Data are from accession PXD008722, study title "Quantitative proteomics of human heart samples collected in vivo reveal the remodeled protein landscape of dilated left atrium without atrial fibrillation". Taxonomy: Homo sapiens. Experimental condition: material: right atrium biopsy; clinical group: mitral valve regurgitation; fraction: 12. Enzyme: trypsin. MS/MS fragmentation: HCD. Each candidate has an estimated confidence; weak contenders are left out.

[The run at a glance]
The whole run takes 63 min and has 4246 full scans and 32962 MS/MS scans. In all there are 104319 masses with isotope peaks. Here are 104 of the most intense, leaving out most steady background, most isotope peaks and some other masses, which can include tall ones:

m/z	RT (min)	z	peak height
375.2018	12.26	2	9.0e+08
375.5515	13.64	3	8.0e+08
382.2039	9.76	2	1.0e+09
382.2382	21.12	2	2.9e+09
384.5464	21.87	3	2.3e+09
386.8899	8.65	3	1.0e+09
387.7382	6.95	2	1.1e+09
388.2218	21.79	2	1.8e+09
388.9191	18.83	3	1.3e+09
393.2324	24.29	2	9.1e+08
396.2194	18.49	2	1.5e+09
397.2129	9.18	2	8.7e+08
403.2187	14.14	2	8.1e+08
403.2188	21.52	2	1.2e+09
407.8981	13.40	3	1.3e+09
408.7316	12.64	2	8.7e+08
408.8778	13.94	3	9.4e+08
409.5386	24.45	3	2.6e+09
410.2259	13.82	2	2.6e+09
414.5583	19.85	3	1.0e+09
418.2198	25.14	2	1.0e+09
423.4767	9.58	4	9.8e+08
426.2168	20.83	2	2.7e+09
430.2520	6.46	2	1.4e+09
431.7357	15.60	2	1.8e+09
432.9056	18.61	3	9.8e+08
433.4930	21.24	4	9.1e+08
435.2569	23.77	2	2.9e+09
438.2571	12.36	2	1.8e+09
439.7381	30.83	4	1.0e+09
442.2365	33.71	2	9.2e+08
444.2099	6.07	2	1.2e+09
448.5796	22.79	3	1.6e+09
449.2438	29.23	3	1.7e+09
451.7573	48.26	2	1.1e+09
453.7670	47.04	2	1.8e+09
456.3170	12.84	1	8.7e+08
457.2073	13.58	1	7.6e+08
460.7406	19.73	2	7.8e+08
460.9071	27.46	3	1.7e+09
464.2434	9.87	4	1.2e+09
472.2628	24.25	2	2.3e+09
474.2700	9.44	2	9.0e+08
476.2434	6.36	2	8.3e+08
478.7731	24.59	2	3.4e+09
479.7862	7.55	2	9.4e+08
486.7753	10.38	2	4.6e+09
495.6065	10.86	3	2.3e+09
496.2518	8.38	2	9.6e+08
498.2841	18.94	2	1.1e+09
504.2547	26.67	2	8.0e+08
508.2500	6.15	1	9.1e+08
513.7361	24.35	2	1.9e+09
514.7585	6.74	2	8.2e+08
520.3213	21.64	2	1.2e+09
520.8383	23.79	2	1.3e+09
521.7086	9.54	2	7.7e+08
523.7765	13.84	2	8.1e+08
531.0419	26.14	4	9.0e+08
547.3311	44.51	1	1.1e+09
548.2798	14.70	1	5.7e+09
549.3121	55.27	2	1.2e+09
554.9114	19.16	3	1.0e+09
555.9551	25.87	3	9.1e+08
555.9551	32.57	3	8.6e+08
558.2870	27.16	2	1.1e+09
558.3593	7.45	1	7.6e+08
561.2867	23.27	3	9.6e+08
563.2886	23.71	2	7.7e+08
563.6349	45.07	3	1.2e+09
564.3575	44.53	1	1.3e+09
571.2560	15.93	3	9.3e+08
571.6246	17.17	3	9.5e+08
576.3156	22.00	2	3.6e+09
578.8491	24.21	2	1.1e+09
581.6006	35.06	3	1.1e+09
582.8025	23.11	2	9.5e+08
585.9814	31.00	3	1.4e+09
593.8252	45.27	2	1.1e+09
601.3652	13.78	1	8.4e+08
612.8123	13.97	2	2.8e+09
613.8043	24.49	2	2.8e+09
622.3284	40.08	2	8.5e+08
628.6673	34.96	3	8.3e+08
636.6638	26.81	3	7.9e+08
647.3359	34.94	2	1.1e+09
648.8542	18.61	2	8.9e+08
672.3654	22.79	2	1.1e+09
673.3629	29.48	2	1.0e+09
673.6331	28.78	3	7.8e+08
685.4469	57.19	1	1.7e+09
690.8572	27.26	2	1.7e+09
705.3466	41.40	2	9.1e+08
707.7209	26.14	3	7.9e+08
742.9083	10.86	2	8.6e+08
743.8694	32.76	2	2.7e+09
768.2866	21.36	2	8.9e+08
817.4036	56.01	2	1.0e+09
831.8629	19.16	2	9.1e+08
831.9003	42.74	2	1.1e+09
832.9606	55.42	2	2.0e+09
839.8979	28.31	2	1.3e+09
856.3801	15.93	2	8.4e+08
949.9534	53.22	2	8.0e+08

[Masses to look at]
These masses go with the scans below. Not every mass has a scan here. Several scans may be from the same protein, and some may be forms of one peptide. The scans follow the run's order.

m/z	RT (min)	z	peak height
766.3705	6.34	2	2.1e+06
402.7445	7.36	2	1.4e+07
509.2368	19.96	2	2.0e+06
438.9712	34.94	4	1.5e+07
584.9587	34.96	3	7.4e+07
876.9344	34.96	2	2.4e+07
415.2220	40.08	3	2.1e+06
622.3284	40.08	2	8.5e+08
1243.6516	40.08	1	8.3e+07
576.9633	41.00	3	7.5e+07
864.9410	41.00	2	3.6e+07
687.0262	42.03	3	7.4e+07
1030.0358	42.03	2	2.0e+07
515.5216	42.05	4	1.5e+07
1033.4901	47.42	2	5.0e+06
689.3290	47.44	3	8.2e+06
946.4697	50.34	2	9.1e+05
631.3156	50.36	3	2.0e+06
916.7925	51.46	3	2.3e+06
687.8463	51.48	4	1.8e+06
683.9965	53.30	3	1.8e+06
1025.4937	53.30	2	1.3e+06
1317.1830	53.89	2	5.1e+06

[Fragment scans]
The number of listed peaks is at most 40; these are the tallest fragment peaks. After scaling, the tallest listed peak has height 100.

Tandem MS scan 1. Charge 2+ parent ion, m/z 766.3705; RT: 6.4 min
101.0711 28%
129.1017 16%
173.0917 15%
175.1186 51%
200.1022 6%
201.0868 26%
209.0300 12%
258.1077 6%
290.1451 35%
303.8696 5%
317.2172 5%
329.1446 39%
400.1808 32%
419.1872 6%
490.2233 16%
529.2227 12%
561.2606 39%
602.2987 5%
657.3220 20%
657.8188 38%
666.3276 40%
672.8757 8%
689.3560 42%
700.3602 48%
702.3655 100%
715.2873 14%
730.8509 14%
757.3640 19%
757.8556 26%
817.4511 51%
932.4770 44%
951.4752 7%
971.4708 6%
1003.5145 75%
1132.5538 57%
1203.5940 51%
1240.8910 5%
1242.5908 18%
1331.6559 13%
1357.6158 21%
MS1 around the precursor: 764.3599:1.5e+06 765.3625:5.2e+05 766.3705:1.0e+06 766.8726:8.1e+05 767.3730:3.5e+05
Rank 1: AEQAEADKKAAEDR
Match confidence: confident
Protein: Tropomyosin alpha-1 chain (TPM1, P09493)
Fragment matches:
101.0711	imm Q
173.0917	a2
175.1186	y1
200.1022	int(QA)
201.0868	b2
258.1077	int(EQ)
290.1451	y2
329.1446	b3
400.1808	b4
419.1872	y3
490.2233	y4
529.2227	b5
561.2606	y5
602.2987	y11(2+)
657.3220	y12-H2O(2+)
657.8188	y12-NH3(2+)
666.3276	y12(2+)
689.3560	y6
715.2873	b7
730.8509	y13(2+)
757.3640	p-H2O(2+)
757.8556	p-NH3(2+)
817.4511	y7
932.4770	y8
971.4708	b9
1003.5145	y9
1132.5538	y10
1203.5940	y11
1242.5908	b12
1331.6559	y12
1357.6158	b13

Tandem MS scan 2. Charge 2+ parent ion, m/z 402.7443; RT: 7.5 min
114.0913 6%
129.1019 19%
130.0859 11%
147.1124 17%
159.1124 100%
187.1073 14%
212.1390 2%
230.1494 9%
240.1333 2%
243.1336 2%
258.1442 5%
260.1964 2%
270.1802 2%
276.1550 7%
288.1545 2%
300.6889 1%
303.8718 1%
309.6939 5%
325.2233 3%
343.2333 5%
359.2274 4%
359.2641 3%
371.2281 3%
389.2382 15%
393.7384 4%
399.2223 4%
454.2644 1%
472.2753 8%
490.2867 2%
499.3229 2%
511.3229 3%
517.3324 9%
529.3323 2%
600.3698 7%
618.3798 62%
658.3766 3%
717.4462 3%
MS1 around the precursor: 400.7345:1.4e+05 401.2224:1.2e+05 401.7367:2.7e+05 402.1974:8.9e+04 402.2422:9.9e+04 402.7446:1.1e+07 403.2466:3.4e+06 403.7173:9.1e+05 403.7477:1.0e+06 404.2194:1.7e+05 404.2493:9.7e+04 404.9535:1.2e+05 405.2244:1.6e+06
Rank 1: SVTKLEK
Match confidence: confident
Protein: Tropomyosin alpha-1 chain (TPM1, P09493)
Fragment matches:
129.1019	y1-H2O
130.0859	y1-NH3
147.1124	y1
159.1124	a2
187.1073	b2
212.1390	int(TK-H2O)
230.1494	int(TK)
243.1336	int(LE)
258.1442	y2-H2O
276.1550	y2
288.1545	b3
300.6889	y5-H2O(2+)
309.6939	y5(2+)
325.2233	int(TKL-H2O)
343.2333	int(TKL)
359.2274	y6(2+)
371.2281	y3-H2O
389.2382	y3
393.7384	p-H2O(2+)
399.2223	b4-NH3
472.2753	int(TKLE)
499.3229	y4-H2O
511.3229	b5-H2O
517.3324	y4
529.3323	b5
600.3698	y5-H2O
618.3798	y5
658.3766	b6
717.4462	y6

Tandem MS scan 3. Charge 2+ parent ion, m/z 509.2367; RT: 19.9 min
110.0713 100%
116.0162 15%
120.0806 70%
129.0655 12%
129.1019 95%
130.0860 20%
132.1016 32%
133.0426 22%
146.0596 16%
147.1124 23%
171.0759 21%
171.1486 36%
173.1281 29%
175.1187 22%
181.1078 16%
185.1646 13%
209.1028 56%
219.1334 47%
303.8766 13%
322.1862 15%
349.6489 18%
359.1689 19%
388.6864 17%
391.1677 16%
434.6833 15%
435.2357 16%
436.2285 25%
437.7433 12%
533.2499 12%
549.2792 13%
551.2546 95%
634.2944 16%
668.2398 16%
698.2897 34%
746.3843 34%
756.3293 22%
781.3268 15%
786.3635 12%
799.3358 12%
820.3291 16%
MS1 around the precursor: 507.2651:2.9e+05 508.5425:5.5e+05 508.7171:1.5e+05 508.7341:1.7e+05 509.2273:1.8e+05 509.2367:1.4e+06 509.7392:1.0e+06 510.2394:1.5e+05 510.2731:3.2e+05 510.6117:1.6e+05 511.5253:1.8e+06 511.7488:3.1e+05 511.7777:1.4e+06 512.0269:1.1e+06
Rank 1: HALNDM(+15.99)TSI
Match confidence: confident
Protein: Tropomyosin alpha-1 chain (TPM1, P09493) (or a close relative)
Fragment matches:
110.0713	imm H
132.1016	y1
181.1078	a2
209.1028	b2
219.1334	y2
322.1862	b3
349.6489	b6(2+)
391.1677	b7-H2O(2+)
434.6833	b8-H2O(2+)
436.2285	b4
533.2499	b5-H2O
551.2546	b5
634.2944	b6-CH4SO
698.2897	b6
781.3268	b7-H2O
799.3358	b7

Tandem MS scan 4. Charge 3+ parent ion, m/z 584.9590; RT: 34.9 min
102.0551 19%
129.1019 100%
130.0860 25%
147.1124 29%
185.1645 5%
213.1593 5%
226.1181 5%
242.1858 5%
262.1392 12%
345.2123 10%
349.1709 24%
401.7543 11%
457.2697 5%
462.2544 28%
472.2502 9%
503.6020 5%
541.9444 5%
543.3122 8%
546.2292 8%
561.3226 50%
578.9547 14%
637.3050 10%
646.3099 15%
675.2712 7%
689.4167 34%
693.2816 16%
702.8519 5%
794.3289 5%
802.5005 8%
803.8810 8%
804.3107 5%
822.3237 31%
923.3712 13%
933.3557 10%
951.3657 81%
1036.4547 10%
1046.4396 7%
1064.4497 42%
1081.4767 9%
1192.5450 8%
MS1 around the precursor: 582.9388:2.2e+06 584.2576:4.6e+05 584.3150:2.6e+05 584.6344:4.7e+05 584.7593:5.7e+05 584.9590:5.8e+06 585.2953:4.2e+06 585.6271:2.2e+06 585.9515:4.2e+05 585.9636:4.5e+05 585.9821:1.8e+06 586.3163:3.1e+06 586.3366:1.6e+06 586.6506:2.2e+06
Rank 1: EDRYEEEIKVLSDK
Match confidence: confident
Protein: Tropomyosin alpha-1 chain (TPM1, P09493)
Fragment matches:
102.0551	a1
129.1019	y1-H2O
130.0860	y1-NH3
147.1124	y1
185.1645	int(VL-CO)
213.1593	int(VL)
242.1858	int(IK)
262.1392	y2
345.2123	y6(2+)
349.1709	y3
401.7543	y7(2+)
457.2697	y8-H2O(2+)
462.2544	y4
503.6020	y12(3+)
541.9444	y13(3+)
543.3122	y5-H2O
546.2292	b4-H2O
561.3226	y5
578.9547	p-H2O(3+)
637.3050	b10-H2O(2+)
646.3099	b10(2+)
675.2712	b5-H2O
689.4167	y6
693.2816	b5
702.8519	b11(2+)
794.3289	a6
802.5005	y7
803.8810	b13(2+)
804.3107	b6-H2O
822.3237	b6
923.3712	a7
933.3557	b7-H2O
951.3657	b7
1036.4547	a8
1046.4396	b8-H2O
1064.4497	b8
1192.5450	b9

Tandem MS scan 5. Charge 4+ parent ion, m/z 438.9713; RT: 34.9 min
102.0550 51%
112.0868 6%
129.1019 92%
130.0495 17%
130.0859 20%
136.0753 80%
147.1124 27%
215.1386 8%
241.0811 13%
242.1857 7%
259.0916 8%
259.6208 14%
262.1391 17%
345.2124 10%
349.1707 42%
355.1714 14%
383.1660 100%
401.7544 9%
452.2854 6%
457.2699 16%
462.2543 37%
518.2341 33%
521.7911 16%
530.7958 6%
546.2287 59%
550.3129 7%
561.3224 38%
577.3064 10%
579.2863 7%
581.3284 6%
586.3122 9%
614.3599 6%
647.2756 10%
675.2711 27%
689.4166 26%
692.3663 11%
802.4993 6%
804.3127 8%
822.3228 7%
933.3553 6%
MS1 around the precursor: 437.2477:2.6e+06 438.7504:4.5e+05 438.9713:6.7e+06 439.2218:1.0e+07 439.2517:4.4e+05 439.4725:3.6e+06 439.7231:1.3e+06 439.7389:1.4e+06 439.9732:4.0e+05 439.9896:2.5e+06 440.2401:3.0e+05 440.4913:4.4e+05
Same neutral mass as scan 4, in a different charge state and at about the same time. Recurring here: that scan's y2, y3, y4, y5, y6, y6(2+), y7 and y7(2+).
Rank 1: EDRYEEEIKVLSDK
Match confidence: confident
Protein: Tropomyosin alpha-1 chain (TPM1, P09493)
Fragment matches:
102.0550	a1
112.0868	imm R-NH3
129.1019	y1-H2O
130.0859	y1-NH3
136.0753	imm Y
147.1124	y1
241.0811	int(EE-H2O)
242.1857	int(IK)
259.0916	int(EE)
262.1391	y2
345.2124	y6(2+)
349.1707	y3
383.1660	b3-H2O
401.7544	y7(2+)
457.2699	y8-H2O(2+)
462.2543	y4
521.7911	y9-H2O(2+)
530.7958	y9(2+)
546.2287	b4-H2O
561.3224	y5
586.3122	y10-H2O(2+)
675.2711	b5-H2O
689.4166	y6
802.4993	y7
804.3127	b6-H2O
822.3228	b6
933.3553	b7-H2O

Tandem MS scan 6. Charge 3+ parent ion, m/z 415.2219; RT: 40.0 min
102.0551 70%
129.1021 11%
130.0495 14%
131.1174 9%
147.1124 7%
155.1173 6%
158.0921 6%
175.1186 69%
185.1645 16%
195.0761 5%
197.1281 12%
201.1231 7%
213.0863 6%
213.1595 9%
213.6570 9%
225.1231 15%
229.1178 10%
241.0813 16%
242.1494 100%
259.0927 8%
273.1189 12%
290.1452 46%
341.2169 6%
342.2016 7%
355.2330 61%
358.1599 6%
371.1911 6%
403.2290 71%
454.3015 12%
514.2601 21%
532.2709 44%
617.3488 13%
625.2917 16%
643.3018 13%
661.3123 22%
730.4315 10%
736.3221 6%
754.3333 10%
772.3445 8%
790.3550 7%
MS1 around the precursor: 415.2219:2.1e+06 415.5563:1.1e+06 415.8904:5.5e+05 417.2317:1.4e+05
Rank 1: IQLVEEELDR
Match confidence: confident
Protein: Tropomyosin alpha-1 chain (TPM1, P09493) (or a close relative)
Fragment matches:
102.0551	imm E
158.0921	y1-NH3
175.1186	y1
185.1645	int(LV-CO)
201.1231	int(VE-CO)
213.1595	int(LV)
225.1231	b2-NH3
229.1178	int(VE)
241.0813	int(EE-H2O)
242.1494	b2
259.0927	int(EE)
273.1189	y2-NH3
290.1452	y2
341.2169	int(QLV)
342.2016	int(LVE)
355.2330	b3
358.1599	int(VEE)
403.2290	y3
454.3015	b4
514.2601	y4-H2O
532.2709	y4
643.3018	y5-H2O
661.3123	y5
772.3445	y6-H2O
790.3550	y6

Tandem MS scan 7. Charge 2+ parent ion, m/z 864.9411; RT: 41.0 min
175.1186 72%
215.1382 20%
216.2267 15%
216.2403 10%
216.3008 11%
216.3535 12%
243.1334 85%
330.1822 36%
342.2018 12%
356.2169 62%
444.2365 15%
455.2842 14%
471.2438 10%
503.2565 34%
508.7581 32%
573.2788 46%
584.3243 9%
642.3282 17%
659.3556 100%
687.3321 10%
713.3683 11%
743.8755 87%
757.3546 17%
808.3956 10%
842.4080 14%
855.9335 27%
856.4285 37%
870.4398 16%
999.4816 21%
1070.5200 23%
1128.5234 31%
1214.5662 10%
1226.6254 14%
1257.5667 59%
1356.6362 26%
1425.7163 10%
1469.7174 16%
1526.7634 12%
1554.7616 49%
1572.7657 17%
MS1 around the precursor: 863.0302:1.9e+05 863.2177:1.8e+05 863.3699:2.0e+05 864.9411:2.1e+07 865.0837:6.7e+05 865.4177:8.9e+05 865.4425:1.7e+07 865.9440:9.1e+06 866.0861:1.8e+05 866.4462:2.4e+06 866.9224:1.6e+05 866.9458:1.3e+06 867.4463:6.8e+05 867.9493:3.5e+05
Rank 1: IQ(+0.98)LVEEELDRAQER
Match confidence: confident
Protein: Tropomyosin alpha-1 chain (TPM1, P09493) (or a close relative)
Fragment matches:
175.1186	y1
215.1382	a2
243.1334	b2
342.2018	int(Q(+0.98)LV)
356.2169	b3
444.2365	y7(2+)
455.2842	b4
471.2438	int(Q(+0.98)LVE)
503.2565	y4
508.7581	y8(2+)
573.2788	y9(2+)
584.3243	b5
642.3282	y5-NH3
659.3556	y5
687.3321	y11(2+)
713.3683	b6
743.8755	y12(2+)
757.3546	y6-NH3
808.3956	y13(2+)
842.4080	b7
855.9335	p-H2O(2+)
856.4285	p-NH3(2+)
870.4398	y7-NH3
999.4816	y8-NH3
1070.5200	b9
1128.5234	y9-NH3
1226.6254	b10
1257.5667	y10-NH3
1356.6362	y11-NH3
1425.7163	b12
1469.7174	y12-NH3
1526.7634	a13
1554.7616	b13

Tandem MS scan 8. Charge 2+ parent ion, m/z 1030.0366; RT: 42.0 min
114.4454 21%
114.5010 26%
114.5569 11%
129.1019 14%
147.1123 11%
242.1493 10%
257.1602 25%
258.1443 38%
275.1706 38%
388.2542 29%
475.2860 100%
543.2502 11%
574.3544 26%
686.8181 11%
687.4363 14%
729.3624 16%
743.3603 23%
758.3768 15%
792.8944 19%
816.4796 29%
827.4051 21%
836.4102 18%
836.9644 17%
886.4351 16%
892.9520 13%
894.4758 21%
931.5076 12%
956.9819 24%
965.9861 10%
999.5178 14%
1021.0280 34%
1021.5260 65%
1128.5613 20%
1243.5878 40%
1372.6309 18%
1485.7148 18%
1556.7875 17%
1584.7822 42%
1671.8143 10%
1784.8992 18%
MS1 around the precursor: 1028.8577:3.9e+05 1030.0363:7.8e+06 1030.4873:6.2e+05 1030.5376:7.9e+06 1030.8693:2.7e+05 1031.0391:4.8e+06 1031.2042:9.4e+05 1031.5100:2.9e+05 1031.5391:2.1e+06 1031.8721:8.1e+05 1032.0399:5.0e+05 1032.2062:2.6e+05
Rank 1: AAEDRSKQLEDELVSLQK
Match confidence: confident
Protein: Tropomyosin alpha-1 chain (TPM1, P09493)
Fragment matches:
129.1019	y1-H2O
147.1123	y1
242.1493	int(QL)
257.1602	y2-H2O
258.1443	y2-NH3
275.1706	y2
388.2542	y3
475.2860	y4
543.2502	b5
574.3544	y5
686.8181	b12(2+)
687.4363	y6
743.3603	b13(2+)
758.3768	b7
792.8944	b14(2+)
816.4796	y7
827.4051	b15-H2O(2+)
836.4102	b15(2+)
836.9644	y14(2+)
886.4351	b8
892.9520	b16(2+)
894.4758	y15(2+)
931.5076	y8
956.9819	b17(2+)
999.5178	b9
1021.0280	p-H2O(2+)
1021.5260	p-NH3(2+)
1128.5613	b10
1243.5878	b11
1372.6309	b12
1485.7148	b13
1556.7875	a14
1584.7822	b14
1671.8143	b15
1784.8992	b16

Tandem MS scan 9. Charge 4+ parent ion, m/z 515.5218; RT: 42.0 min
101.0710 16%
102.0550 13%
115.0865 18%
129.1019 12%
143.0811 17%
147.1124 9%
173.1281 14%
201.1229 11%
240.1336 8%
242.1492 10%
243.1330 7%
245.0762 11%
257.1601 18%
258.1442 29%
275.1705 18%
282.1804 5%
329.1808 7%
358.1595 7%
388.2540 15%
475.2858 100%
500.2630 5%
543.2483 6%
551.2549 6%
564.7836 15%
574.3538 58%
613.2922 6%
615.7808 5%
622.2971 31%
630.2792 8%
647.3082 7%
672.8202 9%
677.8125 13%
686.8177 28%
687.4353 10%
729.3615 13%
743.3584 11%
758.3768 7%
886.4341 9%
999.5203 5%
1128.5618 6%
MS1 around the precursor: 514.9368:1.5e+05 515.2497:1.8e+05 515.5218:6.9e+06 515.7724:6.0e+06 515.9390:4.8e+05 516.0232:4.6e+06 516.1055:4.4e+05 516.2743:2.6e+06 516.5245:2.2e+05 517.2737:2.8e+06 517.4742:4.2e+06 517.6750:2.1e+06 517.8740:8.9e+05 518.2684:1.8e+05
Same neutral mass as scan 8, in a different charge state and at about the same time. Recurring here: that scan's b12(2+), b13(2+), y1, y2, y3, y4, y5 and y6.
Rank 1: AAEDRSKQLEDELVSLQK
Match confidence: confident
Protein: Tropomyosin alpha-1 chain (TPM1, P09493)
Fragment matches:
101.0710	imm Q
102.0550	imm E
115.0865	a2
129.1019	y1-H2O
143.0811	b2
147.1124	y1
173.1281	int(SL-CO)
201.1229	int(SL)
242.1492	int(QL)
243.1330	int(LE)
245.0762	int(ED)
257.1601	y2-H2O
258.1442	y2-NH3
275.1705	y2
329.1808	int(SLQ)
358.1595	int(LED)
388.2540	y3
475.2858	y4
500.2630	b9(2+)
543.2483	b5
564.7836	b10(2+)
574.3538	y5
613.2922	b11-H2O(2+)
622.2971	b11(2+)
630.2792	b6
677.8125	b12-H2O(2+)
686.8177	b12(2+)
687.4353	y6
743.3584	b13(2+)
758.3768	b7
886.4341	b8
999.5203	b9
1128.5618	b10

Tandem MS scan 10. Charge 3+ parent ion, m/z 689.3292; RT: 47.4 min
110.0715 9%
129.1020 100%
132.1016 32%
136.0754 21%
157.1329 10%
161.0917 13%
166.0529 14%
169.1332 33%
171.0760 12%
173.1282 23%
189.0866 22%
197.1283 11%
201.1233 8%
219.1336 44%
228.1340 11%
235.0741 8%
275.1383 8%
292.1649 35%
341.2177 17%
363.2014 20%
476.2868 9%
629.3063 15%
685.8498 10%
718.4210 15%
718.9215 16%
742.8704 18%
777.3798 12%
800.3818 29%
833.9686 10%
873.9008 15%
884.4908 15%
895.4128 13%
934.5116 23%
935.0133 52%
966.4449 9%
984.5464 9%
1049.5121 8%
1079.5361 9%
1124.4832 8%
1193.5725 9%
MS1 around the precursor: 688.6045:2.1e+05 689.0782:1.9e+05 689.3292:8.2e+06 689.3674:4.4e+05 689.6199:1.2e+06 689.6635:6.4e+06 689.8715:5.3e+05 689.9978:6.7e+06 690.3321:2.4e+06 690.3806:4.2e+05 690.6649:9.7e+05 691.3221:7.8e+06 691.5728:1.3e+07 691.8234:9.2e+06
Against scan 3, this peptide measures about 1048.51 Da heavier. Recurring here: that scan's y1 and y2. Shifted by that mass, divided by the ion's charge: scan 3's b6(2+) to 873.9008 (b15(2+) here).
Rank 1: YKAISEELDHALNDM(+15.99)TSI
Match confidence: confident
Protein: Tropomyosin alpha-1 chain (TPM1, P09493) (or a close relative)
Fragment matches:
110.0715	imm H
132.1016	y1
136.0754	imm Y
201.1233	y2-H2O
219.1336	y2
275.1383	b2-NH3
292.1649	b2
363.2014	b3
476.2868	b4
629.3063	b11(2+)
685.8498	b12(2+)
742.8704	b13(2+)
800.3818	b14(2+)
873.9008	b15(2+)
1049.5121	b9

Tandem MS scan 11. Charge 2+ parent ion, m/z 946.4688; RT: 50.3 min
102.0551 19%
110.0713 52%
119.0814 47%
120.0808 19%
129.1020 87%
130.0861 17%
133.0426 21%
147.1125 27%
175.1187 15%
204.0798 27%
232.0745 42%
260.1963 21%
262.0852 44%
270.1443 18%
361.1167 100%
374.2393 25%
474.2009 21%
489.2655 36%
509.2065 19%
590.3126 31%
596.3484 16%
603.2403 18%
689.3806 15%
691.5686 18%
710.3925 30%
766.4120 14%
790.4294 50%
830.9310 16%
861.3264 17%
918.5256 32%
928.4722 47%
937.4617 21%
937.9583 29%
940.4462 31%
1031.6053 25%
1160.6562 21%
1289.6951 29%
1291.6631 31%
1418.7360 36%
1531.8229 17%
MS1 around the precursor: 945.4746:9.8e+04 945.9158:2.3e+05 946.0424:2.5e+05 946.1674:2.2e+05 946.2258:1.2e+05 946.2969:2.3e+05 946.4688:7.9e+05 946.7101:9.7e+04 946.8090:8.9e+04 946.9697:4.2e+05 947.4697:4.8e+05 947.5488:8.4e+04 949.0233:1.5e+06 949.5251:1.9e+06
Rank 1: C(+57.02)AELEEELKTVTN(+0.98)NLK
Match confidence: fairly confident
Protein: Tropomyosin alpha-1 chain (TPM1, P09493)
Fragment matches:
102.0551	imm E
129.1020	y1-H2O
130.0861	y1-NH3
133.0426	a1
147.1125	y1
204.0798	a2
232.0745	b2
260.1963	y2
361.1167	b3
374.2393	y3
474.2009	b4
489.2655	y4
590.3126	y5
603.2403	b5
689.3806	y6
766.4120	y13(2+)
790.4294	y7
830.9310	y14(2+)
861.3264	b7
918.5256	y8
937.4617	p-H2O(2+)
937.9583	p-NH3(2+)
1031.6053	y9
1160.6562	y10
1289.6951	y11
1418.7360	y12
1531.8229	y13

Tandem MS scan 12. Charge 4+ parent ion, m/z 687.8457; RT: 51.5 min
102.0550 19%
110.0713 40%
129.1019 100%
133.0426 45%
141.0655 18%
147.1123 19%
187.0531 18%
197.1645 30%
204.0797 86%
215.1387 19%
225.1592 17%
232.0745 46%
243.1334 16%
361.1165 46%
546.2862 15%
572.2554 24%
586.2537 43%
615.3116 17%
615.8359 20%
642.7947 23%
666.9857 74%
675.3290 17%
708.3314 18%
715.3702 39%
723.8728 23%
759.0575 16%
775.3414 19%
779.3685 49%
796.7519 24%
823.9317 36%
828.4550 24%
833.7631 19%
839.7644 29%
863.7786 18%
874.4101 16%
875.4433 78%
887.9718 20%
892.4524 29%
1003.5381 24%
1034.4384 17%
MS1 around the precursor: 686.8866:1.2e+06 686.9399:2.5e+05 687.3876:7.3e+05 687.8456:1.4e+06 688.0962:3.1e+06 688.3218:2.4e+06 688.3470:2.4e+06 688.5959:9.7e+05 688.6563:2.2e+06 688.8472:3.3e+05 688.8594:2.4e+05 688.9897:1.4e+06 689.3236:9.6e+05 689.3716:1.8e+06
Compared with scan 11, the neutral mass is about 856.43 Da heavier. Recurring here: that scan's b2, b3 and y1.
Rank 1: C(+57.02)AELEEELKTVTN(+0.98)NLKSLEAQAEK
Match confidence: fairly confident
Other candidates: C(+57.02)AELEEELKTVTNN(+0.98)LKSLEAQAEK - doubtful
Protein: Tropomyosin alpha-1 chain (TPM1, P09493)
Fragment matches under the best match:
102.0550	imm E
129.1019	y1-H2O
133.0426	a1
147.1123	y1
204.0797	a2
215.1387	int(EL-CO)
232.0745	b2
243.1334	int(EL)
361.1165	b3
546.2862	y5
615.8359	y11(2+)
675.3290	y6
723.8728	y13(2+)
759.0575	y20(3+)
796.7519	y21(3+)
823.9317	y15(2+)
839.7644	y22(3+)
875.4433	y8
887.9718	y16(2+)
1003.5381	y9

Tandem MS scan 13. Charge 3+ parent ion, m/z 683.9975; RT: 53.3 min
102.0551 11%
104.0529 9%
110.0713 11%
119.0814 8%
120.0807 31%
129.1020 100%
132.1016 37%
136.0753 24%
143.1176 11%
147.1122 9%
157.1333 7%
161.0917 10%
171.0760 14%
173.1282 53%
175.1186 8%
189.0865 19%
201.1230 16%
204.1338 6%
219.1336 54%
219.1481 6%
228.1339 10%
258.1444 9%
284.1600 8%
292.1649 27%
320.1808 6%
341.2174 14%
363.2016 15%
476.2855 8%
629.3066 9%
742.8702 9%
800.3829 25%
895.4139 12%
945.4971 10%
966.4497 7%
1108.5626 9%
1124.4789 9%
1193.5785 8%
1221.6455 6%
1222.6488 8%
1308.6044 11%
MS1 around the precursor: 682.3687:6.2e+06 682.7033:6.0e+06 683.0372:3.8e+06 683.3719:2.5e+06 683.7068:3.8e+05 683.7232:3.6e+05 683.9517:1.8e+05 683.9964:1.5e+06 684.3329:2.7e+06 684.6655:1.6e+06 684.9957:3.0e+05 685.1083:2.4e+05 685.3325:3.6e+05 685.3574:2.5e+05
Against scan 10, the neutral mass is about 16.00 Da lighter. Shared peaks include scan 10's b2, b3, b4, b11(2+), b13(2+), b14(2+), y1 and y2.
Rank 1: YKAISEELDHALNDMTSI
Match confidence: confident
Protein: Tropomyosin alpha-1 chain (TPM1, P09493) (or a close relative)
Fragment matches:
102.0551	imm E
104.0529	imm M
110.0713	imm H
132.1016	y1
136.0753	imm Y
201.1230	y2-H2O
219.1336	y2
292.1649	b2
320.1808	y3
363.2016	b3
476.2855	b4
629.3066	b11(2+)
742.8702	b13(2+)
800.3829	b14(2+)

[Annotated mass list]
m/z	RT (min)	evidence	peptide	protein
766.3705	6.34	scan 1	AEQAEADKKAAEDR	TPM1
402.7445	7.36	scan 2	SVTKLEK	TPM1
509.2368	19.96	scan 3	HALNDM(+15.99)TSI	TPM1 (or a close relative)
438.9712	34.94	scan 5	EDRYEEEIKVLSDK	TPM1
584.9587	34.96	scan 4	EDRYEEEIKVLSDK	TPM1
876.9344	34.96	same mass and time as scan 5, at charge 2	EDRYEEEIKVLSDK	TPM1
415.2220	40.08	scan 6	IQLVEEELDR	TPM1 (or a close relative)
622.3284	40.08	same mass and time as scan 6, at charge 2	IQLVEEELDR	TPM1 (or a close relative)
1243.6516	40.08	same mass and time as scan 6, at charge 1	IQLVEEELDR	TPM1 (or a close relative)
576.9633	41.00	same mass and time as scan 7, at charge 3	IQ(+0.98)LVEEELDRAQER	TPM1 (or a close relative)
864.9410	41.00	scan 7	IQ(+0.98)LVEEELDRAQER	TPM1 (or a close relative)
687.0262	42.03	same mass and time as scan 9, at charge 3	AAEDRSKQLEDELVSLQK	TPM1
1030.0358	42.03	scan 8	AAEDRSKQLEDELVSLQK	TPM1
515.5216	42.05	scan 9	AAEDRSKQLEDELVSLQK	TPM1
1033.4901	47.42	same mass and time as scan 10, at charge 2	YKAISEELDHALNDM(+15.99)TSI	TPM1 (or a close relative)
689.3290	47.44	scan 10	YKAISEELDHALNDM(+15.99)TSI	TPM1 (or a close relative)
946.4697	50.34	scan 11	C(+57.02)AELEEELKTVTN(+0.98)NLK	TPM1
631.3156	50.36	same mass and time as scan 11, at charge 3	C(+57.02)AELEEELKTVTN(+0.98)NLK	TPM1
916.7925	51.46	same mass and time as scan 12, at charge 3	C(+57.02)AELEEELKTVTN(+0.98)NLKSLEAQAEK (site uncertain)	TPM1
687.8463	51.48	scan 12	C(+57.02)AELEEELKTVTN(+0.98)NLKSLEAQAEK (site uncertain)	TPM1
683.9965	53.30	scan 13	YKAISEELDHALNDMTSI	TPM1 (or a close relative)
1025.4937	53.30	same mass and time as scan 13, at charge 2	YKAISEELDHALNDMTSI	TPM1 (or a close relative)
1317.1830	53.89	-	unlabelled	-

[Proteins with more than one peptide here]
- Scans 1, 2, 3, 4, 5, 6, 7, 8, 9, 10, 11, 12 and 13: 10 peptides of Tropomyosin alpha-1 chain (TPM1, P09493). These scans cover residues 22-48, 92-105, 190-213, 218-231, 245-251 and 267-284 of its 284 residues. 4 of the peptides could also come from a close relative.